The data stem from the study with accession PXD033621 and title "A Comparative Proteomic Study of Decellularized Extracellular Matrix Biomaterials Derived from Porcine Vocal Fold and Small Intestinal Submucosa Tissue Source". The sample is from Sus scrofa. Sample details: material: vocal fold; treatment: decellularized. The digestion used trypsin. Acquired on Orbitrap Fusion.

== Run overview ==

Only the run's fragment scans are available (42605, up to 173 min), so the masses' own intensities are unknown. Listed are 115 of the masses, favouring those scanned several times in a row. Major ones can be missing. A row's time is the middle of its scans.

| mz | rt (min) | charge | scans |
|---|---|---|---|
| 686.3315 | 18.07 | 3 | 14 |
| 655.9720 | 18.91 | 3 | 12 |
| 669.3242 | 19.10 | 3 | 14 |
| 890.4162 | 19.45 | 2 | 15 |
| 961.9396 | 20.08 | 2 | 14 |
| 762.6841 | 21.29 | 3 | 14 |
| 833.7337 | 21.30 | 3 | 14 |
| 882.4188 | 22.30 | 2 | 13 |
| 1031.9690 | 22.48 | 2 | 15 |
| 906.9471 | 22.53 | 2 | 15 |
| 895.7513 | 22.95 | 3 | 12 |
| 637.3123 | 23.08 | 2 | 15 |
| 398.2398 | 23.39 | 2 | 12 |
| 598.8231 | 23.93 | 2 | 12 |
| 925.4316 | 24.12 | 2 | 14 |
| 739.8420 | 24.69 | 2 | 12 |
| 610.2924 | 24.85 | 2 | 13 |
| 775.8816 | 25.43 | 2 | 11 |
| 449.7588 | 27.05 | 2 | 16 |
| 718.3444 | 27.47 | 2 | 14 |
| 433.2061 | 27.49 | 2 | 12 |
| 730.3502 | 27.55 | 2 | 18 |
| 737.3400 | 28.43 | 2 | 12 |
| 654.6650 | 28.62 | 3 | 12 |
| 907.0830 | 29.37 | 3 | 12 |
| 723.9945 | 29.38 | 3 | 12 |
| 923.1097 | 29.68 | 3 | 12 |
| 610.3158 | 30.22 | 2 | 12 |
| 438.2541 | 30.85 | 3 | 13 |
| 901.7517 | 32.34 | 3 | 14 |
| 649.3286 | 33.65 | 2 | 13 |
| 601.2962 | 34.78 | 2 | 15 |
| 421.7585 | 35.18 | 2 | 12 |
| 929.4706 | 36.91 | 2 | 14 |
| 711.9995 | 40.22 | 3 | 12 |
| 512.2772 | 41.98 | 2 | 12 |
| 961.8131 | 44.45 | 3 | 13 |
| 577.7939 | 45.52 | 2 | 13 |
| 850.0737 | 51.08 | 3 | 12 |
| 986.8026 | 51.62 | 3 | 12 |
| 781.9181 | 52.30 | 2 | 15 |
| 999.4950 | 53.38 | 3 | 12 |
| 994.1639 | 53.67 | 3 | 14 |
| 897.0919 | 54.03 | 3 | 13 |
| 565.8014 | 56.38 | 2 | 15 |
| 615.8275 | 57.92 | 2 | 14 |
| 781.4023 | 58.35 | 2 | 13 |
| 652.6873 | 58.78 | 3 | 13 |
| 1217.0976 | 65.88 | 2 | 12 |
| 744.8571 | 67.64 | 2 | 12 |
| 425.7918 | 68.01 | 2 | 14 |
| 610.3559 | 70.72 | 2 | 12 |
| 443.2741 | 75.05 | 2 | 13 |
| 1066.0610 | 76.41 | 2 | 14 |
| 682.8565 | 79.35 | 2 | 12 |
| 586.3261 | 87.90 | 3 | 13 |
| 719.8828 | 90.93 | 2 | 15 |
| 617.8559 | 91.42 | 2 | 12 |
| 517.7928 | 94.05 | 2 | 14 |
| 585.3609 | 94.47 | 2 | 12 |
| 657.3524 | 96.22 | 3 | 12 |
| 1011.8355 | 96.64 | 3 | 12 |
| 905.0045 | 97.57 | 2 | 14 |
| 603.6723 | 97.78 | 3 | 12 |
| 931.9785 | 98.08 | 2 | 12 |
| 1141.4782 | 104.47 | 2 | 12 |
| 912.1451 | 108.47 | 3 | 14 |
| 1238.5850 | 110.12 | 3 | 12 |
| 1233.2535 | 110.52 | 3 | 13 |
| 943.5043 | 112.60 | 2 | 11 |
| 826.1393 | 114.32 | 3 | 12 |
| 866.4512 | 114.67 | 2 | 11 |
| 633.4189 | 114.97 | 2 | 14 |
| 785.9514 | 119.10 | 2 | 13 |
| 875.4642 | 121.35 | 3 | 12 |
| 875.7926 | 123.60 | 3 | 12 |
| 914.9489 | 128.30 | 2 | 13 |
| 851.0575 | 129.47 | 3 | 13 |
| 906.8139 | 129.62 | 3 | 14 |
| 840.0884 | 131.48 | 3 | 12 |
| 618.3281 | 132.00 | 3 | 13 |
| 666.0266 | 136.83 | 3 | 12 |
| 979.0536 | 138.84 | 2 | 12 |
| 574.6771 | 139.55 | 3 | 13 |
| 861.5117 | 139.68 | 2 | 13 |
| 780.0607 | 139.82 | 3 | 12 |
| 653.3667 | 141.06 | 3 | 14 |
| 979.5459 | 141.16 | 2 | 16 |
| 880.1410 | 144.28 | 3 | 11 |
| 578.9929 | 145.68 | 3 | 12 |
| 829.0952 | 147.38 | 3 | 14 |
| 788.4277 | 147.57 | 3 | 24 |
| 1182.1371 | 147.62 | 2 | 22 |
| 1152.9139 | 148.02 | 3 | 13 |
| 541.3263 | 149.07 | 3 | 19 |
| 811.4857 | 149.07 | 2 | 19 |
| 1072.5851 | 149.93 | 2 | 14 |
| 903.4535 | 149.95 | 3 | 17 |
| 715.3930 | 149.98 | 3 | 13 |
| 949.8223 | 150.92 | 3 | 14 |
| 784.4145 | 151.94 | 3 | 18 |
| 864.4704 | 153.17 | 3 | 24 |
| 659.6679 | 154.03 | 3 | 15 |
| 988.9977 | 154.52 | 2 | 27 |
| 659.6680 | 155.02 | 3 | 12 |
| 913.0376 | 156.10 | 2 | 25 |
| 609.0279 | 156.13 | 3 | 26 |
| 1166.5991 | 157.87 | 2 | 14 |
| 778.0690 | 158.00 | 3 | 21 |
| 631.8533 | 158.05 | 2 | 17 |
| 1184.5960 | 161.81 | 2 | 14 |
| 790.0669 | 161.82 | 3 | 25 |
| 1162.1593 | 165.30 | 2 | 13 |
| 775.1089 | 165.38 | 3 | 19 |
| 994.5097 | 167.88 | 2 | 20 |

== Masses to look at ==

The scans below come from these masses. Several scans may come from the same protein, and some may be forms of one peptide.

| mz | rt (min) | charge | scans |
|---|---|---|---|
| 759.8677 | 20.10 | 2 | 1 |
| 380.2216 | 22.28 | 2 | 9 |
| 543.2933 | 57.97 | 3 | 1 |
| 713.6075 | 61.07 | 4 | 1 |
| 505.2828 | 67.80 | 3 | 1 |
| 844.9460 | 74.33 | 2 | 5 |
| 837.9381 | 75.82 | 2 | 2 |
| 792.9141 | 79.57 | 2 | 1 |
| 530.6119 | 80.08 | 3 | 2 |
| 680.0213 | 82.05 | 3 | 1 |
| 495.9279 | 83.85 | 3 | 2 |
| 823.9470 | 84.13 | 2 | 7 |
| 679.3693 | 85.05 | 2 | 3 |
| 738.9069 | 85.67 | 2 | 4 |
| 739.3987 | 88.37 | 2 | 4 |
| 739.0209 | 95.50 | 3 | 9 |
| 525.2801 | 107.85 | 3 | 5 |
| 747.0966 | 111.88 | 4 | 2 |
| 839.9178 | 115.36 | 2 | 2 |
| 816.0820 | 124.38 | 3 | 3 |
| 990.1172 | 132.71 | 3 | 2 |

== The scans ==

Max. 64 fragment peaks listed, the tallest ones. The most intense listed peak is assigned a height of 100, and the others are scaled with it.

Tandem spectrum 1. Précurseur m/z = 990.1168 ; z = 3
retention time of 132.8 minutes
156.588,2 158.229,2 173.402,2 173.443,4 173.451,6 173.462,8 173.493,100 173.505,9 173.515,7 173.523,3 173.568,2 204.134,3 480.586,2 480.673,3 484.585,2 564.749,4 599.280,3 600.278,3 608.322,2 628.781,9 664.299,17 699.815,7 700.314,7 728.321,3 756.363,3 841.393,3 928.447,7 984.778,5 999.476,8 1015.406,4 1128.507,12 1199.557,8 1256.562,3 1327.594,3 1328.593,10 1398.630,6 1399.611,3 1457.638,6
Peak identities:
- y2 +GK, 204.134
- y5 +HEE, 599.280
- y6 +E, 728.321
- y7 +L, 841.393
- y8 +S, 928.447
- y9 +A, 999.476
- y11 +AE, 1199.557
- y11++, 600.278
- y12 +E, 1328.593
- y13 +E, 1457.638
- b8, 1015.406
- b9 +I, 1128.507
- b9++, 564.749
- b10 +Q, 1256.562
- b10++, 628.781
- b11 +A, 1327.594
- b11++, 664.299
- b12 +A, 1398.630
- b12++, 699.815
- b13++ +L, 756.363
- b12++ iso1, 700.314
Possible identities:
* [Gln->pyro-Glu]-QLEQEKC[Carboxymethyl]DIQAALEEAEASLEHEEGK, almost certain, 99%
Source protein: a variant or close relative of Myosin-1 (MYH1, Q9TV61)

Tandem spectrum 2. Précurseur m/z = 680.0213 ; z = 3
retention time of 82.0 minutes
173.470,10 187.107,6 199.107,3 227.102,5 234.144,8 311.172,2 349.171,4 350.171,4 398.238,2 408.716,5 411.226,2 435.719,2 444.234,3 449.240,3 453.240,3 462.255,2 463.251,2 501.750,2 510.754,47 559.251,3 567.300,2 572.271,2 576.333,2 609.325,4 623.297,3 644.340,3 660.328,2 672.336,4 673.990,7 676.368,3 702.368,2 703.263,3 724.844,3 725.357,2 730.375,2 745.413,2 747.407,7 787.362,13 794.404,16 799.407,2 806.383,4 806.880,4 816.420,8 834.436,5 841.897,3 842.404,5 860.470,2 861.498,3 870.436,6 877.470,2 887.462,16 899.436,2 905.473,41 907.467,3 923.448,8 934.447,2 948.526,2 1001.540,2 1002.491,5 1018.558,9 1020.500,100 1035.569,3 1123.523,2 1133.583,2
Peak identities:
- y2 +SK, 234.144
- y3 +D, 349.171
- y4 +I, 462.255
- y5 +F, 609.325
- y7 +GQ, 794.404
- y8 +E, 923.448
- y9 +P, 1020.500
- y9++, 510.754
- y10 +I, 1133.583
- y10++, 567.300
- b2 +YK[Carboxymethyl], 350.171
- b3 +V, 449.240
- b5 +LN, 676.368
- b6 +A, 747.407
- b7 +S, 834.436
- b8 +A, 905.473
- b8++, 453.240
- b9 +I, 1018.558
- y9-H2O, 1002.491
- y9-H2O++, 501.750
- b6-NH3, 730.375
- b7-H2O, 816.420
- b7-H2O++, 408.716
- b8-H2O, 887.462
- b8-H2O++, 444.234
- b9-NH3, 1001.540
- int(PE-CO), 199.107
- int(PE), 227.102
- int(VLNA), 398.238
- int(AIPE), 411.226
- int(PEGQF), 559.251
- int(PEGQFI), 672.336
Possible identities:
* YK[Carboxymethyl]VLNASAIPEGQFIDSK, more likely than not, 75%
Source protein: Myosin-1 (MYH1, Q9TV61) (or a close relative), if the peptide is right

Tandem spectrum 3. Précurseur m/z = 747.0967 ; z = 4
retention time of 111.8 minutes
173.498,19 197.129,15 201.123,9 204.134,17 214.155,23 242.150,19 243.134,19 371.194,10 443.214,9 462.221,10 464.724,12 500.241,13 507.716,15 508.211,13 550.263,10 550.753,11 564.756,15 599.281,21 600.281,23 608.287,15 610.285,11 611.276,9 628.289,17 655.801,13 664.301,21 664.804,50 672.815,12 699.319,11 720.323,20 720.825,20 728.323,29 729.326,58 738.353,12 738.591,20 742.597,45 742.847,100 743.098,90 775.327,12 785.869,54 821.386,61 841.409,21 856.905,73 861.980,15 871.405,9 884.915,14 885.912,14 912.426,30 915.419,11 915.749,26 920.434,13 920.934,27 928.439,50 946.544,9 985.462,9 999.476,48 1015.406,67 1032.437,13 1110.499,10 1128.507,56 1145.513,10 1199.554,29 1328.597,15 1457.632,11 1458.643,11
Against scan 1, this peptide measures about 17.03 Da heavier. Recurring here: that scan's y6, y7, y8, y9, y11, y11++, y12 and y13. Moved by the same mass, divided by the ion's charge: scan 1's b8 to 1032.437, b9 to 1145.513, b11++ to 672.815.
Peak identities:
- y2 +GK, 204.134
- y4 +EE, 462.221
- y5 +H, 599.281
- y6 +E, 728.323
- y7 +L, 841.409
- y8 +S, 928.439
- y8++, 464.724
- y9 +A, 999.476
- y9++, 500.241
- y10 +E, 1128.507
- y10++, 564.756
- y11 +A, 1199.554
- y11++, 600.281
- y12 +E, 1328.597
- y12++, 664.804
- y13 +E, 1457.632
- y13++, 729.326
- y14++ +L, 785.869
- y15++ +A, 821.386
- y16++ +A, 856.905
- y17++ +Q, 920.934
- y24+++, 915.419
- b2 +QL, 242.150
- b3 +E, 371.194
- b5 +QE, 628.289
- b8 +KC[Carboxymethyl]D, 1032.437
- b9 +I, 1145.513
- b11++ +QA, 672.815
- y10-H2O, 1110.499
- y12-H2O++, 655.801
- y13-H2O++, 720.323
- y17-NH3++, 912.426
- b5-H2O, 610.285
- b5-NH3, 611.276
- b8-NH3, 1015.406
- b8-H2O++, 507.716
- b8-NH3++, 508.211
- b11-NH3++, 664.301
- b12-H2O++, 699.319
- b15-H2O++, 884.915
- b16-H2O++, 920.434
- a2, 214.155
- precursor-H2O++++, 742.597
- precursor-NH3++++, 742.847
- int(SL), 201.123
- int(LE), 243.134
- int(ALEE), 443.214
- y13-H2O++ iso1, 720.825
- precursor-NH3++++ iso1, 743.098
- y24+++ iso1, 915.749
- y13 iso1, 1458.643
Possible identities:
* QLEQEKC[Carboxymethyl]DIQAALEEAEASLEHEEGK, almost certain, 99%
Source protein: a variant or close relative of Myosin-1 (MYH1, Q9TV61)

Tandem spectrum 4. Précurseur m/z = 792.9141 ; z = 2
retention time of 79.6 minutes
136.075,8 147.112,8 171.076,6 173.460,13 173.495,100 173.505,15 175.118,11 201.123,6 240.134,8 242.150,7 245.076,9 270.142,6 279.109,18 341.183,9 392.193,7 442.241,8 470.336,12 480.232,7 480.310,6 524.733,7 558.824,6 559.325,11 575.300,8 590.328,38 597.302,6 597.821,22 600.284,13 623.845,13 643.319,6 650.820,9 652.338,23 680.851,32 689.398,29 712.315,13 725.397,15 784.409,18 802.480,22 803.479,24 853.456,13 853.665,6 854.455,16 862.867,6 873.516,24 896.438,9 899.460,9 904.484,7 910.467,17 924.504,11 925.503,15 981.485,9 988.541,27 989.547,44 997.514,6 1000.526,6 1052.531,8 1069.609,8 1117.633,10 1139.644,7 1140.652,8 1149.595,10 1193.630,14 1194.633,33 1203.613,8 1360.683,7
Peak identities:
- y1 +R, 175.118
- y5, 590.328
- y6 +V, 689.398
- y7 +L, 802.480
- y8 +A, 873.516
- y9 +D, 988.541
- y10++ +K, 558.824
- y12++ +DE, 680.851
- b6, 712.315
- b8 +AL, 896.438
- precursor-NH3++, 784.409
Possible identities:
* [Gln->pyro-Glu]-QLDEKDALVSQLSR, almost certain, 99%
Source protein: a variant or close relative of Myosin-1 (MYH1, Q9TV61)

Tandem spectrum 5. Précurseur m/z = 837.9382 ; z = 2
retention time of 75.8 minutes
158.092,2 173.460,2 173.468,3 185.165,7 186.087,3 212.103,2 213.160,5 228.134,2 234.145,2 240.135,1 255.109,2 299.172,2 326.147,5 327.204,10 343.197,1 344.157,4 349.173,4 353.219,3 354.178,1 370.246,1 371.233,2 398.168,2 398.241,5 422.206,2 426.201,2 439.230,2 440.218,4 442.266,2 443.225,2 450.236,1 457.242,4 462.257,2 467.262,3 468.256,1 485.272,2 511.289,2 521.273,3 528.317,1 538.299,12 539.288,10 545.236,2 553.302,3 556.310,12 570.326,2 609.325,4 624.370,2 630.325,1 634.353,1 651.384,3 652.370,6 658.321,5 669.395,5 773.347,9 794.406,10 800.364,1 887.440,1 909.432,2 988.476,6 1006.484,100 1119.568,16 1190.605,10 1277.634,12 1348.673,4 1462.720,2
Peak identities:
- y2 +SK, 234.145
- y3 +D, 349.173
- y4 +I, 462.257
- y5 +F, 609.325
- y7 +GQ, 794.406
- y8 +D, 909.432
- y9 +P, 1006.484
- y10 +I, 1119.568
- y11 +A, 1190.605
- y12 +S, 1277.634
- y13 +A, 1348.673
- y14 +N, 1462.720
- b2 +VL, 213.160
- b3 +N, 327.204
- b4 +A, 398.241
- b5 +S, 485.272
- b6 +A, 556.310
- b7 +I, 669.395
- y9-H2O, 988.476
- b5-H2O, 467.262
- b6-H2O, 538.299
- b6-NH3, 539.288
- b7-H2O, 651.384
- b7-NH3, 652.370
- a2, 185.165
- a4, 370.246
- a6, 528.317
- int(NA-CO), 158.092
- int(NA), 186.087
- int(LN), 228.134
- int(LNA), 299.172
- int(ASAI), 343.197
- int(NASA), 344.157
- int(PDGQ), 398.168
- int(PDGQF), 545.236
- int(PDGQFI), 658.321
Possible identities:
* VLNASAIPDGQFIDSK, almost certain, 99%
Source protein: a variant or close relative of Myosin-1 (MYH1, Q9TV61)

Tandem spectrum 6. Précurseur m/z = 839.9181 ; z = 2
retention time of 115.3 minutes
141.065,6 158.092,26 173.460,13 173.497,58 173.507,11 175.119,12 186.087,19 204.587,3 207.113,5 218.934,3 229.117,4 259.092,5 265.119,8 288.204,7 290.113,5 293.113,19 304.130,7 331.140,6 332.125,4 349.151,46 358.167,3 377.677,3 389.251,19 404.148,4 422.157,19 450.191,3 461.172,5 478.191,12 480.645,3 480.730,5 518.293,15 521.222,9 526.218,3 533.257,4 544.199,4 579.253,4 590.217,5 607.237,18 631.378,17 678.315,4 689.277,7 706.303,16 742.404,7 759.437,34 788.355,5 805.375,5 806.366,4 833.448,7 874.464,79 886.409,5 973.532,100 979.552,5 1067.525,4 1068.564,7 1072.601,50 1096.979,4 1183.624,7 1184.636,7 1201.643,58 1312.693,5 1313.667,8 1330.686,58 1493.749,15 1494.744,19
Peak identities:
- y1 +R, 175.119
- y2 +L, 288.204
- y3 +T, 389.251
- y4 +E, 518.293
- y5 +L, 631.378
- y6 +Q, 759.437
- y7 +D, 874.464
- y8 +V, 973.532
- y9 +V, 1072.601
- y10 +E, 1201.643
- y11 +E, 1330.686
- y12 +Y, 1493.749
- b2 +NA, 186.087
- b3 +Y, 349.151
- b4 +E, 478.191
- b5 +E, 607.237
- b6 +V, 706.303
- b7 +V, 805.375
- y6-NH3, 742.404
- y10-H2O, 1183.624
- y11-NH3, 1313.667
- b3-H2O, 331.140
- b3-NH3, 332.125
- b4-NH3, 461.172
- b6-NH3, 689.277
- a2, 158.092
- int(EV), 229.117
- int(EE), 259.092
- int(YE-CO), 265.119
- int(YE), 293.113
- int(YEE-H2O), 404.148
- int(YEE), 422.157
- int(YEEV), 521.222
- y10-H2O iso1, 1184.636
- y12 iso1, 1494.744
Possible identities:
* NAYEEVVDQLETLR, almost certain, 99%
Source protein: a variant or close relative of Myosin-1 (MYH1, Q9TV61)

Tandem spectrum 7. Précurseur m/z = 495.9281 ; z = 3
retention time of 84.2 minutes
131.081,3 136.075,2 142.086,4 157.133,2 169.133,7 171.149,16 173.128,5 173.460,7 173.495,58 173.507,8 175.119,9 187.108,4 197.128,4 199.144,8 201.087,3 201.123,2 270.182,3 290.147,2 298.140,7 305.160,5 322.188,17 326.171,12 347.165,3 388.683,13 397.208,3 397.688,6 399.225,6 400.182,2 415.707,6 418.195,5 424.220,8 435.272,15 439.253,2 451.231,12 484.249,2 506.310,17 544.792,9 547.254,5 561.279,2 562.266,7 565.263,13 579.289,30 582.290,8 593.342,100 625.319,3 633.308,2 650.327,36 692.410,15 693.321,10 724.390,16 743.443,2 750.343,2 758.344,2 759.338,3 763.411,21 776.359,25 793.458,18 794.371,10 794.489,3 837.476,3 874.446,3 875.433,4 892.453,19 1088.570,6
Peak identities:
- y1 +R, 175.119
- y2 +F, 322.188
- y3 +L, 435.272
- y4 +A, 506.310
- y5 +S, 593.342
- y6 +V, 692.410
- y7 +T, 793.458
- b4, 418.195
- b5 +F, 565.263
- b6 +Q, 693.321
- b6++, 347.165
- b7 +T, 794.371
- b7++, 397.688
- y2-NH3, 305.160
- b4-H2O, 400.182
- b4-NH3++, 201.087
- b5-H2O, 547.254
- b7-H2O, 776.359
- b7-H2O++, 388.683
- b8-H2O, 875.433
- int(TV-CO), 173.128
- int(VS), 187.108
- int(TV), 201.123
Possible identities:
* K[Carboxymethyl]GSSFQTVSALFR, more likely than not, 75%
Source protein: Myosin-1 (MYH1, Q9TV61) (or a close relative), if the peptide is right

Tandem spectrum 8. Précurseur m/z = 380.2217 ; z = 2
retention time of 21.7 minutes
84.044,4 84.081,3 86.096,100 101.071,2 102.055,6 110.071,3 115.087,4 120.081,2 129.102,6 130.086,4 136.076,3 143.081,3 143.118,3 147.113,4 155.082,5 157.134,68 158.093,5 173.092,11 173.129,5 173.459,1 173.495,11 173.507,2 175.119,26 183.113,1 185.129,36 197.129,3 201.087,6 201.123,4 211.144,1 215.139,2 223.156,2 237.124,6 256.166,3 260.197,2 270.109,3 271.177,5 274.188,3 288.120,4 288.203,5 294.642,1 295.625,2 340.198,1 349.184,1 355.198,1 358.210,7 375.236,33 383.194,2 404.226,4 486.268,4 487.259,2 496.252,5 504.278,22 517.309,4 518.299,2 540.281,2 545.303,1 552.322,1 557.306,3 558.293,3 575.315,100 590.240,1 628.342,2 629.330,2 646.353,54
Peak identities:
- y1 +R, 175.119
- y2 +L, 288.203
- y3 +S, 375.236
- y4 +E, 504.278
- y5 +A, 575.315
- y6 +A, 646.353
- b2 +LA, 185.129
- b3 +A, 256.166
- y1-NH3, 158.093
- y2-NH3, 271.177
- y3-NH3, 358.210
- y4-H2O, 486.268
- y5-H2O, 557.306
- y5-NH3, 558.293
- y6-H2O, 628.342
- y6-NH3, 629.330
- a2, 157.134
- int(AA-CO), 115.087
- int(AA), 143.081
- int(AE-CO), 173.092
- int(SL-CO), 173.129
- int(SL-H2O), 183.113
- int(AE), 201.087
- int(SL), 201.123
- int(AES-H2O), 270.109
- int(AES), 288.120
- imm E-H2O, 84.044
- imm L/I, 86.096
- imm E, 102.055
Possible identities:
* LAAESLR, almost certain, 99%
Source protein: a variant or close relative of Myosin-1 (MYH1, Q9TV61)

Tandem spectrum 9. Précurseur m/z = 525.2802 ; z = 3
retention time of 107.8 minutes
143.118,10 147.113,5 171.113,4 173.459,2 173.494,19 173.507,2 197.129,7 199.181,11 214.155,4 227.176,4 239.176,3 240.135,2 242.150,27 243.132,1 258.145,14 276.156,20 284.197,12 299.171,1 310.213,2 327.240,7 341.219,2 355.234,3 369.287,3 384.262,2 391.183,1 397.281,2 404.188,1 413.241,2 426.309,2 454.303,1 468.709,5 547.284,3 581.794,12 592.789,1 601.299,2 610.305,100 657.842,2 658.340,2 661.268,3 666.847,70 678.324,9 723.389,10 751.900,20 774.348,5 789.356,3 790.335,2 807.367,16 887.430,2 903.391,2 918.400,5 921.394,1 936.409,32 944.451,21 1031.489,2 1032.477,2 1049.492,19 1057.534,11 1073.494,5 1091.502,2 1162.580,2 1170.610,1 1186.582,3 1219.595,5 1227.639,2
Peak identities:
- y1 +K, 147.113
- y2 +E, 276.156
- y3 +D, 391.183
- y4 +R, 547.284
- y5 +M, 678.324
- y6 +E, 807.367
- y6++, 404.188
- y7 +E, 936.409
- y7++, 468.709
- y8 +L, 1049.492
- y9 +L, 1162.580
- y9++, 581.794
- y10 +G, 1219.595
- y10++, 610.305
- y11++ +L, 666.847
- y12++ +L, 723.389
- y13++ +G, 751.900
- b3 +AGL, 242.150
- b4 +L, 355.234
- y2-H2O, 258.145
- y6-H2O, 789.356
- y6-NH3, 790.335
- y7-H2O, 918.400
- y8-H2O, 1031.489
- y8-NH3, 1032.477
- y10-H2O++, 601.299
- y11-H2O++, 657.842
- a3, 214.155
- a4, 327.240
- int(GL-CO), 143.118
- int(GL), 171.113
- int(LL-CO), 199.181
- int(LL), 227.176
- int(LE), 243.132
- int(GLL), 284.197
- int(GLLG), 341.219
- int(LLGL), 397.281
- int(GLLE), 413.241
- y11-H2O++ iso1, 658.340
Possible identities:
* AGLLGLLEEMRDEK, almost certain, 99%
Source protein: Myosin-1 (MYH1, Q9TV61)

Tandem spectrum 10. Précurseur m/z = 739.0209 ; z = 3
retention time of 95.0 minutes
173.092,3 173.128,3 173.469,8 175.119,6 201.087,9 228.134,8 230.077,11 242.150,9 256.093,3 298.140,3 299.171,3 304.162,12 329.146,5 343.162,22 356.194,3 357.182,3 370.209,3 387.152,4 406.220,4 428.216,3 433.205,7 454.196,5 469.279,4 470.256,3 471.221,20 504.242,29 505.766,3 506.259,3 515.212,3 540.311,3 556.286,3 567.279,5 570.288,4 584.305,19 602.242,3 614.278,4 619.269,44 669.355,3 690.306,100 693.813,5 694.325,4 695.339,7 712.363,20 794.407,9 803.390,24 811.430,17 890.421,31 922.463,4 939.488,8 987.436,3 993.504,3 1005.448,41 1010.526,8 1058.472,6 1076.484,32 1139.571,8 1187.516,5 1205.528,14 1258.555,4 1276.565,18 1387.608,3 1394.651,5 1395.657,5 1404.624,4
Peak identities:
- y1 +R, 175.119
- y2 +E, 304.162
- y3 +E, 433.205
- y4 +A, 504.242
- y5 +D, 619.269
- y6 +A, 690.306
- y7 +L, 803.390
- y8 +S, 890.421
- y9 +D, 1005.448
- y10 +A, 1076.484
- y11 +E, 1205.528
- y12 +A, 1276.565
- y13 +Q, 1404.624
- b2 +ND, 230.077
- b3 +L, 343.162
- b4 +Q, 471.221
- b5 +L, 584.305
- b6 +Q, 712.363
- b7 +V, 811.430
- b8 +Q, 939.488
- b9 +A, 1010.526
- b10 +E, 1139.571
- y5-NH3, 602.242
- y9-H2O, 987.436
- y10-H2O, 1058.472
- y11-H2O, 1187.516
- y12-H2O, 1258.555
- y13-NH3, 1387.608
- y13-H2O++, 693.813
- b4-NH3, 454.196
- b5-NH3, 567.279
- b6-NH3, 695.339
- b7-NH3, 794.407
- b8-NH3, 922.463
- b13-H2O, 1394.651
- int(AE-CO), 173.092
- int(AE), 201.087
- int(QV), 228.134
- int(LQ), 242.150
- int(VQA), 299.171
- int(QAE), 329.146
- int(QVQ), 356.194
- int(QLQ), 370.209
- int(AEAD), 387.152
- int(VQAE), 428.216
- int(QLQV), 469.279
- b13-H2O iso1, 1395.657
Possible identities:
* NDLQLQVQAEADSLADAEER, almost certain, 99%
Source protein: Myosin-1 (MYH1, Q9TV61)

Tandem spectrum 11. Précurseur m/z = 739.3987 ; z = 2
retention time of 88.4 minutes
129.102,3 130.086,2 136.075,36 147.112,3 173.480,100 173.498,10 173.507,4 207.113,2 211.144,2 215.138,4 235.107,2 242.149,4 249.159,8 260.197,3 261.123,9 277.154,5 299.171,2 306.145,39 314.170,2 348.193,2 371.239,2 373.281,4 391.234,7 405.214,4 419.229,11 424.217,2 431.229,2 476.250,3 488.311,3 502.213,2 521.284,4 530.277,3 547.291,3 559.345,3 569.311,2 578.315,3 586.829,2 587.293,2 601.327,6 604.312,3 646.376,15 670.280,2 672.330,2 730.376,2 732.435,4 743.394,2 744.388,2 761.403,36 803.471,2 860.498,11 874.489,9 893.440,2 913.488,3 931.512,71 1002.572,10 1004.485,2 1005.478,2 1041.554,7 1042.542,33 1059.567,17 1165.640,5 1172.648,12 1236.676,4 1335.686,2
Peak identities:
- y1 +K, 147.112
- y2 +L, 260.197
- y3 +L, 373.281
- y4 +D, 488.311
- y5 +A, 559.345
- y6 +S, 646.376
- y7 +N[Deamidated], 761.403
- y8 +L, 874.489
- y9 +G, 931.512
- y10 +Q, 1059.567
- y11 +L, 1172.648
- y11++, 586.829
- b3 +AAY, 306.145
- b4 +L, 419.229
- b5 +Q, 547.291
- b6 +G, 604.312
- y1-H2O, 129.102
- y1-NH3, 130.086
- y7-H2O, 743.394
- y10-H2O, 1041.554
- y10-NH3, 1042.542
- y10-H2O++, 521.284
- y11-NH3++, 578.315
- a4, 391.234
- int(AY-CO), 207.113
- int(AY), 235.107
- int(LQ), 242.149
- int(YL-CO), 249.159
- int(YL), 277.154
- int(LQG), 299.171
- int(AYL), 348.193
- int(YLQ), 405.214
- int(AYLQ), 476.250
- imm Y, 136.075
Possible identities:
* AAYLQGLN[Deamidated]SADLLK, almost certain, 99%
Source protein: Myosin-1 (MYH1, Q9TV61) (or a close relative)

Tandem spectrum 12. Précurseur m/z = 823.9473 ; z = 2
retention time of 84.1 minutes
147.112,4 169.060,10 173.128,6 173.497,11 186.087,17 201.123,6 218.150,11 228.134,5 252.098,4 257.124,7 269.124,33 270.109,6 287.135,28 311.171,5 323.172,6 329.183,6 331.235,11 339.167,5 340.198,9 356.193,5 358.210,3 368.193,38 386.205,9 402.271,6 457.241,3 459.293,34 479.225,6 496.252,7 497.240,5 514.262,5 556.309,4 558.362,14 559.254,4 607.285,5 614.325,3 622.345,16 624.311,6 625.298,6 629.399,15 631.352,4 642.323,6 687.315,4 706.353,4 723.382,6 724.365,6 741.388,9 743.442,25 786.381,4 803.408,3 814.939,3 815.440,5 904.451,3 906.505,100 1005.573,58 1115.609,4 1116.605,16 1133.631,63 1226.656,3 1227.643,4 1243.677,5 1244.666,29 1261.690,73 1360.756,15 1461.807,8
Peak identities:
- y1 +K, 147.112
- y2 +A, 218.150
- y3 +L, 331.235
- y4 +A, 402.271
- y5 +G, 459.293
- y6 +V, 558.362
- y7 +A, 629.399
- y8 +N, 743.442
- y9 +Y, 906.505
- y10 +V, 1005.573
- y11 +Q, 1133.631
- y12 +Q, 1261.690
- y12++, 631.352
- y13 +V, 1360.756
- y14 +T, 1461.807
- b2 +GQ, 186.087
- b3 +T, 287.135
- b4 +V, 386.205
- b5 +Q, 514.262
- b6 +Q, 642.323
- b7 +V, 741.388
- b8 +Y, 904.451
- y2-NH3, 201.123
- y11-NH3, 1116.605
- y12-NH3, 1244.666
- b2-NH3, 169.060
- b3-H2O, 269.124
- b3-NH3, 270.109
- b4-H2O, 368.193
- b5-H2O, 496.252
- b5-NH3, 497.240
- b6-H2O, 624.311
- b6-NH3, 625.298
- b7-H2O, 723.382
- b7-NH3, 724.365
- a4, 358.210
- a6, 614.325
- precursor-H2O++, 814.939
- precursor-NH3++, 815.440
- int(VQ), 228.134
- int(QQ), 257.124
- int(QTV-H2O), 311.171
- int(QTV), 329.183
- int(VQQ), 356.193
- int(QTVQ), 457.241
Possible identities:
* GQTVQQVYNAVGALAK, almost certain, 99%
Source protein: Myosin-1 (MYH1, Q9TV61) (or a close relative)

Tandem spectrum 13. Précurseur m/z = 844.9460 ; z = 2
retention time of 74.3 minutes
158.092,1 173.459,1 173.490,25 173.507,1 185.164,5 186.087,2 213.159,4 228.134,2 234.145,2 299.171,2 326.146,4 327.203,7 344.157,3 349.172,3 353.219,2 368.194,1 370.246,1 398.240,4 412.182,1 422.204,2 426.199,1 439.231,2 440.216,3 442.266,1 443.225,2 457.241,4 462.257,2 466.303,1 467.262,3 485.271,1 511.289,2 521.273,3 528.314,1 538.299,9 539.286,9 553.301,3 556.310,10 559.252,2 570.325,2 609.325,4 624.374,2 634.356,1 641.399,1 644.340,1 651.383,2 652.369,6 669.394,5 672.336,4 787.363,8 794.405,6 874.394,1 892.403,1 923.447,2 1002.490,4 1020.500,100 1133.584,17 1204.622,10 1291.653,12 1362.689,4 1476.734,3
Peak identities:
- y2 +SK, 234.145
- y3 +D, 349.172
- y4 +I, 462.257
- y5 +F, 609.325
- y7 +GQ, 794.405
- y8 +E, 923.447
- y9 +P, 1020.500
- y10 +I, 1133.584
- y11 +A, 1204.622
- y12 +S, 1291.653
- y13 +A, 1362.689
- y14 +N, 1476.734
- b2 +VL, 213.159
- b3 +N, 327.203
- b4 +A, 398.240
- b5 +S, 485.271
- b6 +A, 556.310
- b7 +I, 669.394
- y9-H2O, 1002.490
- b5-H2O, 467.262
- b6-H2O, 538.299
- b6-NH3, 539.286
- b7-H2O, 651.383
- b7-NH3, 652.369
- a2, 185.164
- a4, 370.246
- a6, 528.314
- a7, 641.399
- int(NA-CO), 158.092
- int(NA), 186.087
- int(LN), 228.134
- int(LNA), 299.171
- int(NASA), 344.157
- int(PEGQ), 412.182
- int(PEGQF), 559.252
- int(PEGQFI), 672.336
Possible identities:
* VLNASAIPEGQFIDSK, almost certain, 99%
Source protein: Myosin-1 (MYH1, Q9TV61) (or a close relative)

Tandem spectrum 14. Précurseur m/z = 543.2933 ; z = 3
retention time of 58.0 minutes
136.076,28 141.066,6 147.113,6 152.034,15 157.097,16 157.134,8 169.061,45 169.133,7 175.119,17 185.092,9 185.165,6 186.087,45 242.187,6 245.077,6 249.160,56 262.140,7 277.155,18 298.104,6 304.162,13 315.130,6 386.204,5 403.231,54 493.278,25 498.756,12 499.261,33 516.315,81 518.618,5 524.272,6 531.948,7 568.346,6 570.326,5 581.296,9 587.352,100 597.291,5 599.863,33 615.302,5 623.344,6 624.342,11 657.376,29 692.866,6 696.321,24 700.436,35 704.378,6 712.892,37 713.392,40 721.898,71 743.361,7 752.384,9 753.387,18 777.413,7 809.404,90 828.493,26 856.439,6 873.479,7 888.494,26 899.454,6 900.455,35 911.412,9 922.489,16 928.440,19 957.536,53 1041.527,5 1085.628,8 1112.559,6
Peak identities:
- y1 +R, 175.119
- y2 +E, 304.162
- y3 +V, 403.231
- y4 +I, 516.315
- y5 +A, 587.352
- y6 +L, 700.436
- y7 +Q, 828.493
- y8 +E, 957.536
- y9 +K, 1085.628
- y10++ +L, 599.863
- y11++ +D, 657.376
- y12++ +E, 721.898
- b2 +GQ, 186.087
- b3 +E, 315.130
- b8, 928.440
- b9 +L, 1041.527
- b10 +A, 1112.559
- y3-NH3, 386.204
- y5-NH3, 570.326
- y12-H2O++, 712.892
- y13-NH3++, 777.413
- b2-NH3, 169.061
- b3-NH3, 298.104
- b8-NH3, 911.412
- int(LK), 242.187
- int(ED), 245.077
- y12-H2O++ iso1, 713.392
Possible identities:
* GQEDLKEQLAIVER, almost certain, 99%
Source protein: a variant or close relative of Myosin-1 (MYH1, Q9TV61)
Likely co-fragmented peptide: SPFEVYVDK, 2+, precursor 542.27. Ions: y1 147.113, b2 185.092, y2 262.140, y4 524.272, y5 623.344, y6 752.384, y7 899.454

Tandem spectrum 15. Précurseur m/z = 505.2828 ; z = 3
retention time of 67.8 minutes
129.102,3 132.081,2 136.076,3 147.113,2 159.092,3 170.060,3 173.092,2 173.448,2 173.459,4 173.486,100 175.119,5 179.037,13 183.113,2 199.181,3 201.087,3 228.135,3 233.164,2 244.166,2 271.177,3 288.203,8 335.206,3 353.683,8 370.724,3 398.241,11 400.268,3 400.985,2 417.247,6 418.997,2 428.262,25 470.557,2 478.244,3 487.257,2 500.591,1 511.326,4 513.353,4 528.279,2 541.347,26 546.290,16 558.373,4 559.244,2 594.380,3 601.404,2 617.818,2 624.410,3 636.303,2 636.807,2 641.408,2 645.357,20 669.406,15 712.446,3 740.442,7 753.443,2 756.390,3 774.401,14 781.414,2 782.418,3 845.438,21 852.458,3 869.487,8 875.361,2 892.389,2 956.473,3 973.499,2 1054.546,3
Peak identities:
- y1 +R, 175.119
- y2 +L, 288.203
- y3 +E, 417.247
- y4 +E, 546.290
- y5 +V, 645.357
- y6 +E, 774.401
- y7 +A, 845.438
- y8 +Q, 973.499
- y8++, 487.257
- b4, 428.262
- b5 +L, 541.347
- b5++, 271.177
- b6 +Q, 669.406
- b6++, 335.206
- b7 +A, 740.442
- b7++, 370.724
- b8 +E, 869.487
- y4-H2O, 528.279
- y6-H2O, 756.390
- y8-NH3, 956.473
- y8-H2O++, 478.244
- b8-NH3, 852.458
- a4, 400.268
- a5, 513.353
- a6, 641.408
- a7, 712.446
- int(AE-CO), 173.092
- int(AE), 201.087
Possible identities:
* RASLLQAEVEELR, almost certain, 99%
Source protein: a variant or close relative of Myosin-1 (MYH1, Q9TV61)

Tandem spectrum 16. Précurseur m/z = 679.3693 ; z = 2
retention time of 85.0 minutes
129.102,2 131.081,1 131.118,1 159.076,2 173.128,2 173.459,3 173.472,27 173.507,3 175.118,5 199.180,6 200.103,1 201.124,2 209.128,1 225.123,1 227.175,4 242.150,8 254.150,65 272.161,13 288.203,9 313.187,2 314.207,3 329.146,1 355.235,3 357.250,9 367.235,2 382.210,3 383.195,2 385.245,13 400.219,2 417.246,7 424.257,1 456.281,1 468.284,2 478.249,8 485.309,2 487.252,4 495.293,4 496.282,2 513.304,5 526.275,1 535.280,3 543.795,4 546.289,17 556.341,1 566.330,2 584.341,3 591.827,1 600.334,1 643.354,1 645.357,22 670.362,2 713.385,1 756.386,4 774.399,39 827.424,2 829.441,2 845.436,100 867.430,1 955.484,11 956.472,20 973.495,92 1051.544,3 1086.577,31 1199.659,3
Against scan 15, this peptide measures about 156.10 Da lighter. Recurring here: that scan's y2, y3, y4, y5, y6, y7, y8 and y8++. Moved by the same mass: that scan's b4 to 272.161 (b3 here), b5 to 385.245 (b4 here), b6 to 513.304 (b5 here), b7 to 584.341 (b6 here), b8 to 713.385 (b7 here).
Peak identities:
- y1 +R, 175.118
- y2 +L, 288.203
- y3 +E, 417.246
- y4 +E, 546.289
- y5 +V, 645.357
- y6 +E, 774.399
- y7 +A, 845.436
- y8 +Q, 973.495
- y8++, 487.252
- y9 +L, 1086.577
- y9++, 543.795
- y10 +L, 1199.659
- y10++, 600.334
- b2 +AS, 159.076
- b3 +L, 272.161
- b4 +L, 385.245
- b5 +Q, 513.304
- b6 +A, 584.341
- b7 +E, 713.385
- y3-NH3, 400.219
- y6-H2O, 756.386
- y7-H2O, 827.424
- y8-H2O, 955.484
- y8-NH3, 956.472
- y8-H2O++, 478.249
- y9-NH3++, 535.280
- y10-NH3++, 591.827
- b3-H2O, 254.150
- b4-H2O, 367.235
- b5-H2O, 495.293
- b5-NH3, 496.282
- b6-H2O, 566.330
- a2, 131.081
- a4, 357.250
- a5, 485.309
- precursor-H2O++, 670.362
- int(SL-CO), 173.128
- int(LL-CO), 199.180
- int(QA), 200.103
- int(SL), 201.124
- int(LL), 227.175
- int(LQ), 242.150
- int(LQA), 313.187
- int(SLL), 314.207
- int(QAE), 329.146
- int(LLQ), 355.235
Possible identities:
* ASLLQAEVEELR, almost certain, 99%
Source protein: a variant or close relative of Myosin-1 (MYH1, Q9TV61)

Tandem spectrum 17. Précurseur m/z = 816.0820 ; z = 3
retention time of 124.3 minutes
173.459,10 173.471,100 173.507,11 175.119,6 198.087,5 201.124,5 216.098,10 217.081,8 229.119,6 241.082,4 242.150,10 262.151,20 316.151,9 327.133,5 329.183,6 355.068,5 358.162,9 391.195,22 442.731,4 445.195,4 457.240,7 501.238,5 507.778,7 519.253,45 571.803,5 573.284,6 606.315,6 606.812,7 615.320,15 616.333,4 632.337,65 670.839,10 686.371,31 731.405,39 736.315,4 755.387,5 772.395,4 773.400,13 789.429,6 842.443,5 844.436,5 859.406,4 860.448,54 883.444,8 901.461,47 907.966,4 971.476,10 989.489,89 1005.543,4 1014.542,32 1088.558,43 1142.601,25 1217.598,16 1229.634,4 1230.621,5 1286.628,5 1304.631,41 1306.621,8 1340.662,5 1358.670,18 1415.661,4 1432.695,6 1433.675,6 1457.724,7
Peak identities:
- y1 +R, 175.119
- y2 +S, 262.151
- y3 +E, 391.195
- y4 +Q, 519.253
- y5 +I, 632.337
- y6 +V, 731.405
- y7 +E, 860.448
- y8 +E, 989.489
- y9 +V, 1088.558
- y10 +E, 1217.598
- y11 +S, 1304.631
- y12 +Q, 1432.695
- b5, 573.284
- b6 +I, 686.371
- b7 +S, 773.400
- b8 +Q, 901.461
- b9 +L, 1014.542
- b9++, 507.778
- b10 +Q, 1142.601
- b10++, 571.803
- b11 +S, 1229.634
- b11++, 615.320
- b12 +E, 1358.670
- b13 +V, 1457.724
- b16++ +EEV, 907.966
- y4-H2O, 501.238
- y7-H2O, 842.443
- y8-H2O, 971.476
- y11-H2O, 1286.628
- y12-NH3, 1415.661
- b7-H2O, 755.387
- b8-H2O, 883.444
- b11-H2O++, 606.315
- b11-NH3++, 606.812
- b12-H2O, 1340.662
- b12-H2O++, 670.839
- int(SQ-H2O), 198.087
- int(IS), 201.124
- int(SQ), 216.098
- int(ES), 217.081
- int(DI), 229.119
- int(QL), 242.150
- int(SDI), 316.151
- int(ISQ), 329.183
- int(EVE), 358.162
- int(LESD), 445.195
- int(SQLQ), 457.240
Possible identities:
* KLESDISQLQSEVEEVIQESR, almost certain, 99%
Source protein: a variant or close relative of Myosin-1 (MYH1, Q9TV61)

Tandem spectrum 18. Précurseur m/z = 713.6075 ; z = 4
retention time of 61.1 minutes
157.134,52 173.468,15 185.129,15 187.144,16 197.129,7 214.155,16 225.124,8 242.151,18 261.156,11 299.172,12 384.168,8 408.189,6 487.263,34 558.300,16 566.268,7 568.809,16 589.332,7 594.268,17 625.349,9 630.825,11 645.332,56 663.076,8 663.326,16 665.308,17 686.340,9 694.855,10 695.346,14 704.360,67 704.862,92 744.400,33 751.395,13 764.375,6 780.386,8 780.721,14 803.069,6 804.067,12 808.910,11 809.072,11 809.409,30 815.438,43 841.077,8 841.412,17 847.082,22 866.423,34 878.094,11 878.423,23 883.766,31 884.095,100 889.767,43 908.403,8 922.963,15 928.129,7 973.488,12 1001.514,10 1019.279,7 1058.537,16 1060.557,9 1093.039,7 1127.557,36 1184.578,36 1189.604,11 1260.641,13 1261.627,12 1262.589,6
Peak identities:
- y2 +NK, 261.156
- y5 +NTL, 589.332
- y9, 1060.557
- y10 +E, 1189.604
- y11 +A, 1260.641
- y11++, 630.825
- y12++ +Q, 694.855
- y13++ +L, 751.395
- y14++ +D, 808.910
- y15++ +D, 866.423
- y16++ +L, 922.963
- y17++ +T, 973.488
- y20+++ +HQQ, 780.386
- y21+++ +A, 804.067
- y22+++ +E, 847.082
- y23+++ +Q, 889.767
- b2 +AL, 185.129
- y12-NH3++, 686.340
- y19-NH3++, 1093.039
- a2, 157.134
- y20+++ iso1, 780.721
Possible identities:
* ALQEAHQQTLDDLQAEEDKVNTLNK, almost certain, 99%
Source protein: a variant or close relative of Myosin-1 (MYH1, Q9TV61)

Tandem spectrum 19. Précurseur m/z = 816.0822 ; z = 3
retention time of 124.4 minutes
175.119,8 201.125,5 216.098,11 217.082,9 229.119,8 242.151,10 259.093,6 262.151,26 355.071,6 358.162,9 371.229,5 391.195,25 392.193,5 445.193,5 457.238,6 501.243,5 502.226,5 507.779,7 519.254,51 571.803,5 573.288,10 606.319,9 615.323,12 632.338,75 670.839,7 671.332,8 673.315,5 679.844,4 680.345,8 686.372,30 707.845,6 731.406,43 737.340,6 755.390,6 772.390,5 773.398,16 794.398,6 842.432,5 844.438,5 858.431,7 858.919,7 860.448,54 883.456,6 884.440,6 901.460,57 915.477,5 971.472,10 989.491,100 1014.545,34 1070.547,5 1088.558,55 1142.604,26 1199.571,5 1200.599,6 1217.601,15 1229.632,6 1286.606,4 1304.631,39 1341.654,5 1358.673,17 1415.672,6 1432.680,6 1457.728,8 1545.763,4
The same precursor as scan 17 and at about the same time. Recurring here: that scan's y5, y6, y7, y8, y9, y10, y11 and y12.
Peak identities:
- y1 +R, 175.119
- y2 +S, 262.151
- y3 +E, 391.195
- y4 +Q, 519.254
- y5 +I, 632.338
- y6 +V, 731.406
- y7 +E, 860.448
- y8 +E, 989.491
- y9 +V, 1088.558
- y10 +E, 1217.601
- y11 +S, 1304.631
- y12 +Q, 1432.680
- y13 +L, 1545.763
- b3 +KLE, 371.229
- b5 +SD, 573.288
- b6 +I, 686.372
- b7 +S, 773.398
- b8 +Q, 901.460
- b9 +L, 1014.545
- b9++, 507.779
- b10 +Q, 1142.604
- b10++, 571.803
- b11 +S, 1229.632
- b11++, 615.323
- b12 +E, 1358.673
- b12++, 679.844
- b15++ +VEE, 858.431
- y4-H2O, 501.243
- y4-NH3, 502.226
- y7-H2O, 842.432
- y8-H2O, 971.472
- y9-H2O, 1070.547
- y11-H2O, 1286.606
- y12-NH3, 1415.672
- y12-H2O++, 707.845
- b7-H2O, 755.390
- b8-H2O, 883.456
- b8-NH3, 884.440
- b11-H2O++, 606.319
- b12-NH3, 1341.654
- b12-H2O++, 670.839
- b12-NH3++, 671.332
- int(IS), 201.125
- int(SQ), 216.098
- int(ES), 217.082
- int(DI), 229.119
- int(QL), 242.151
- int(EE), 259.093
- int(EVE), 358.162
- int(LESD), 445.193
- int(SQLQ), 457.238
Possible identities:
* KLESDISQLQSEVEEVIQESR, almost certain, 99%
Source protein: a variant or close relative of Myosin-1 (MYH1, Q9TV61)

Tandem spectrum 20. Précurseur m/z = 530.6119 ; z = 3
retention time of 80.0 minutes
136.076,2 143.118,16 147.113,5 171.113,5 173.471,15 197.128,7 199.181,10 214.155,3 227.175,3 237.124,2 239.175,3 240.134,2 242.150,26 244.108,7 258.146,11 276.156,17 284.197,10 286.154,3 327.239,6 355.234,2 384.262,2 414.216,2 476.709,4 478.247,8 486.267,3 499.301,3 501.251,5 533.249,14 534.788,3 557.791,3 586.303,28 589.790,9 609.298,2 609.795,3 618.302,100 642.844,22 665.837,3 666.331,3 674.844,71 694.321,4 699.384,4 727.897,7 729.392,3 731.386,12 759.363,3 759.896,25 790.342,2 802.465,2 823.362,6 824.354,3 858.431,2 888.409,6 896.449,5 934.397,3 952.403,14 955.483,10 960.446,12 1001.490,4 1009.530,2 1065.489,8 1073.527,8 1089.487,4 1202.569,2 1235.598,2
Relative to scan 9, this peptide measures about 16.00 Da heavier. Recurring here: scan 9's b3, b4, y1 and y2. Shifted by that mass, divided by the ion's charge: that scan's y5 to 694.321, y6 to 823.362, y7 to 952.403, y7++ to 476.709, y8 to 1065.489.
Peak identities:
- y1 +K, 147.113
- y2 +E, 276.156
- y5 +M[Oxidation]RD, 694.321
- y6 +E, 823.362
- y7 +E, 952.403
- y7++, 476.709
- y8 +L, 1065.489
- y8++, 533.249
- y9++ +L, 589.790
- y10 +G, 1235.598
- y10++, 618.302
- y11++ +L, 674.844
- y12++ +L, 731.386
- y13++ +G, 759.896
- b3 +AGL, 242.150
- b4 +L, 355.234
- y2-H2O, 258.146
- y6-CH4SO, 759.363
- y7-CH4SO, 888.409
- y7-H2O, 934.397
- y8-CH4SO, 1001.490
- y8-CH4SO++, 501.251
- y9-CH4SO++, 557.791
- y10-CH4SO++, 586.303
- y10-H2O++, 609.298
- y11-CH4SO++, 642.844
- y11-H2O++, 665.837
- y11-NH3++, 666.331
- y12-CH4SO++, 699.384
- y13-CH4SO++, 727.897
- a3, 214.155
- a4, 327.239
- int(GL-CO), 143.118
- int(GL), 171.113
- int(LL-CO), 199.181
- int(LL), 227.175
- int(GLL), 284.197
- y10-H2O++ iso1, 609.795
Possible identities:
* AGLLGLLEEM[Oxidation]RDEK, almost certain, 99%
Source protein: Myosin-1 (MYH1, Q9TV61)

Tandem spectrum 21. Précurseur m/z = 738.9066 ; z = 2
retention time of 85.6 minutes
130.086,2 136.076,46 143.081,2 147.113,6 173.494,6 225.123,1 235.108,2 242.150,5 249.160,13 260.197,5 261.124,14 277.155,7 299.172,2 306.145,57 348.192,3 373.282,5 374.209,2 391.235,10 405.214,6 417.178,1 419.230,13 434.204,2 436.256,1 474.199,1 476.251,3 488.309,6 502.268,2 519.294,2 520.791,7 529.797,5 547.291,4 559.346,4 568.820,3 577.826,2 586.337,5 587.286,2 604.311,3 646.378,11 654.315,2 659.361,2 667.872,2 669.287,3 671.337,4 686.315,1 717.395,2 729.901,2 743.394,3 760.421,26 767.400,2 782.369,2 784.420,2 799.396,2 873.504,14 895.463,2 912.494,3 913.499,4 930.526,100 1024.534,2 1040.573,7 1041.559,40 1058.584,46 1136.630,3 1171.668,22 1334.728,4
Against scan 11, the neutral mass is about 0.98 Da lighter. Shared peaks include scan 11's b5, b6, y1, y2, y3, y4, y5 and y6. Moved by the same mass: that scan's y7 to 760.421, y8 to 873.504, y9 to 930.526, y10 to 1058.584, y11 to 1171.668.
Peak identities:
- y1 +K, 147.113
- y2 +L, 260.197
- y3 +L, 373.282
- y4 +D, 488.309
- y5 +A, 559.346
- y6 +S, 646.378
- y7 +N, 760.421
- y8 +L, 873.504
- y9 +G, 930.526
- y10 +Q, 1058.584
- y10++, 529.797
- y11 +L, 1171.668
- y11++, 586.337
- y12 +Y, 1334.728
- y12++, 667.872
- b2 +AA, 143.081
- b3 +Y, 306.145
- b4 +L, 419.230
- b5 +Q, 547.291
- b6 +G, 604.311
- b7 +L, 717.395
- y1-NH3, 130.086
- y7-NH3, 743.394
- y9-NH3, 913.499
- y10-H2O, 1040.573
- y10-NH3, 1041.559
- y10-H2O++, 520.791
- y11-NH3++, 577.826
- y12-NH3++, 659.361
- b6-NH3, 587.286
- a4, 391.235
- a5, 519.294
- precursor-H2O++, 729.901
- int(AY), 235.108
- int(LQ), 242.150
- int(YL-CO), 249.160
- int(YL), 277.155
- int(LQG), 299.172
- int(AYL), 348.192
- int(YLQ), 405.214
- int(AYLQ), 476.251
- imm Y, 136.076
Possible identities:
* AAYLQGLNSADLLK, almost certain, 99%
Source protein: Myosin-1 (MYH1, Q9TV61) (or a close relative)

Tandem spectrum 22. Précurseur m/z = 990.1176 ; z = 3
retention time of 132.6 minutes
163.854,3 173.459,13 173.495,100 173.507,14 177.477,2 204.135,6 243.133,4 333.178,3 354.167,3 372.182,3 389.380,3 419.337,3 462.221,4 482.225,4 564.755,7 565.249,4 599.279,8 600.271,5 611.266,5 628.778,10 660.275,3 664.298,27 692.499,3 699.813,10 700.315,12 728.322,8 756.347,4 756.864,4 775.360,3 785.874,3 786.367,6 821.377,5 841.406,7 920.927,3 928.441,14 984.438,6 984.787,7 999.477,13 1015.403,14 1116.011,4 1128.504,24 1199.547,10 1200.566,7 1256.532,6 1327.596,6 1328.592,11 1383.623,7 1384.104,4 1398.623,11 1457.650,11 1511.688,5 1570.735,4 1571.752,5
Same precursor as scan 1 and at about the same time. The peaks in common include scan 1's y6, y7, y8, y9, y11, y11++, y12 and y13.
Peak identities:
- y2 +GK, 204.135
- y3 +E, 333.178
- y4 +E, 462.221
- y5 +H, 599.279
- y6 +E, 728.322
- y7 +L, 841.406
- y8 +S, 928.441
- y9 +A, 999.477
- y11 +AE, 1199.547
- y11++, 600.271
- y12 +E, 1328.592
- y13 +E, 1457.650
- y14 +L, 1570.735
- y14++, 785.874
- y15++ +A, 821.377
- b3 +[Gln->pyro-Glu]-QLE, 354.167
- b4 +Q, 482.225
- b5 +E, 611.266
- b8 +KC[Carboxymethyl]D, 1015.403
- b9 +I, 1128.504
- b9++, 564.755
- b10 +Q, 1256.532
- b10++, 628.778
- b11 +A, 1327.596
- b11++, 664.298
- b12 +A, 1398.623
- b12++, 699.813
- b13 +L, 1511.688
- b13++, 756.347
- b16++ +EEA, 920.927
- precursor-NH3+++, 984.438
- int(LE), 243.133
- b12++ iso1, 700.315
Possible identities:
* [Gln->pyro-Glu]-QLEQEKC[Carboxymethyl]DIQAALEEAEASLEHEEGK, almost certain, 99%
Source protein: a variant or close relative of Myosin-1 (MYH1, Q9TV61)

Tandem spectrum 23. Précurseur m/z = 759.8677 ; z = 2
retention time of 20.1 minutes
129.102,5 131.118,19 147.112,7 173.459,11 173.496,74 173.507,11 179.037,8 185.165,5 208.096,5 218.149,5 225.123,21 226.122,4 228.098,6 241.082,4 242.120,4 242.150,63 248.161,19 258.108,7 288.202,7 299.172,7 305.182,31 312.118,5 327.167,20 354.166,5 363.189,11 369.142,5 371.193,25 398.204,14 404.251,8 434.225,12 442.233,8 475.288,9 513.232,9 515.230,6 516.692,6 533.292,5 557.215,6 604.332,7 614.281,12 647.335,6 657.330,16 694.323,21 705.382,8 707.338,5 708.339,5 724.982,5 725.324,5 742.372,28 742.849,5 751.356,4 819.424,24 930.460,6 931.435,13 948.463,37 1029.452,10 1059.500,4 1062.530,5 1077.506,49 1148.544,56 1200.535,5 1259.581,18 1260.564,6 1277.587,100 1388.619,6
Peak identities:
- y1 +K, 147.112
- y2 +A, 218.149
- y3 +S, 305.182
- y4 +V, 404.251
- y5 +A, 475.288
- y6 +E, 604.332
- y7 +T, 705.382
- y8 +N, 819.424
- y9 +E, 948.463
- y10 +E, 1077.506
- y11 +A, 1148.544
- y12 +E, 1277.587
- b2 +LQ, 242.150
- b3 +E, 371.193
- b4 +A, 442.233
- y1-H2O, 129.102
- y9-H2O, 930.460
- y9-NH3, 931.435
- y10-H2O, 1059.500
- y12-H2O, 1259.581
- y12-NH3, 1260.564
- y13-NH3, 1388.619
- y13-H2O++, 694.323
- b2-NH3, 225.123
- b3-NH3, 354.166
- precursor-NH3++, 751.356
- int(QE), 258.108
Possible identities:
* LQEAEENTEAVSAK, almost certain, 99%
Source protein: a variant or close relative of Myosin-1 (MYH1, Q9TV61)

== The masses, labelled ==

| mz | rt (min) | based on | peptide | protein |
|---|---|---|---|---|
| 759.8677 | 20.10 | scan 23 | LQEAEENTEAVSAK | a variant or close relative of MYH1 |
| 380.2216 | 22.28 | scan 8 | LAAESLR | a variant or close relative of MYH1 |
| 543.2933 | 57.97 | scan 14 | GQEDLKEQLAIVER | a variant or close relative of MYH1 |
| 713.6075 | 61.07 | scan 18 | ALQEAHQQTLDDLQAEEDKVNTLNK | a variant or close relative of MYH1 |
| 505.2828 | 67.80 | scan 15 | RASLLQAEVEELR | a variant or close relative of MYH1 |
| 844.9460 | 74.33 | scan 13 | VLNASAIPEGQFIDSK | MYH1 (or a close relative) |
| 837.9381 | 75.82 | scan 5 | VLNASAIPDGQFIDSK | a variant or close relative of MYH1 |
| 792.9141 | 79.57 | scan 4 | [Gln->pyro-Glu]-QLDEKDALVSQLSR | a variant or close relative of MYH1 |
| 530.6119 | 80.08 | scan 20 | AGLLGLLEEM[Oxidation]RDEK | MYH1 |
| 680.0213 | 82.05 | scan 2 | YK[Carboxymethyl]VLNASAIPEGQFIDSK (uncertain) | MYH1 (or a close relative), if the peptide is right |
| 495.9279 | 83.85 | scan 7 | K[Carboxymethyl]GSSFQTVSALFR (uncertain) | MYH1 (or a close relative), if the peptide is right |
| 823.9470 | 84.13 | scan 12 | GQTVQQVYNAVGALAK | MYH1 (or a close relative) |
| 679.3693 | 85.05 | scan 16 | ASLLQAEVEELR | a variant or close relative of MYH1 |
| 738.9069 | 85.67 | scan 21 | AAYLQGLNSADLLK | MYH1 (or a close relative) |
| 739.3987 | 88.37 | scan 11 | AAYLQGLN[Deamidated]SADLLK | MYH1 (or a close relative) |
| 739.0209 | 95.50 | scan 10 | NDLQLQVQAEADSLADAEER | MYH1 |
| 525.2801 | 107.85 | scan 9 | AGLLGLLEEMRDEK | MYH1 |
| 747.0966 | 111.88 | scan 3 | QLEQEKC[Carboxymethyl]DIQAALEEAEASLEHEEGK | a variant or close relative of MYH1 |
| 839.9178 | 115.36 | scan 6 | NAYEEVVDQLETLR | a variant or close relative of MYH1 |
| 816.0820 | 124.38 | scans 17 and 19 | KLESDISQLQSEVEEVIQESR | a variant or close relative of MYH1 |
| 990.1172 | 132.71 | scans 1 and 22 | [Gln->pyro-Glu]-QLEQEKC[Carboxymethyl]DIQAALEEAEASLEHEEGK | a variant or close relative of MYH1 |

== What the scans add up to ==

- Scans 1, 3, 4, 5, 6, 8, 9, 10, 11, 12, 13, 14, 15, 16, 17, 18, 19, 20, 21, 22 and 23: 16 peptides of Myosin-1 (MYH1, Q9TV61) or of its close relatives. Scans 2 and 7 may belong here too.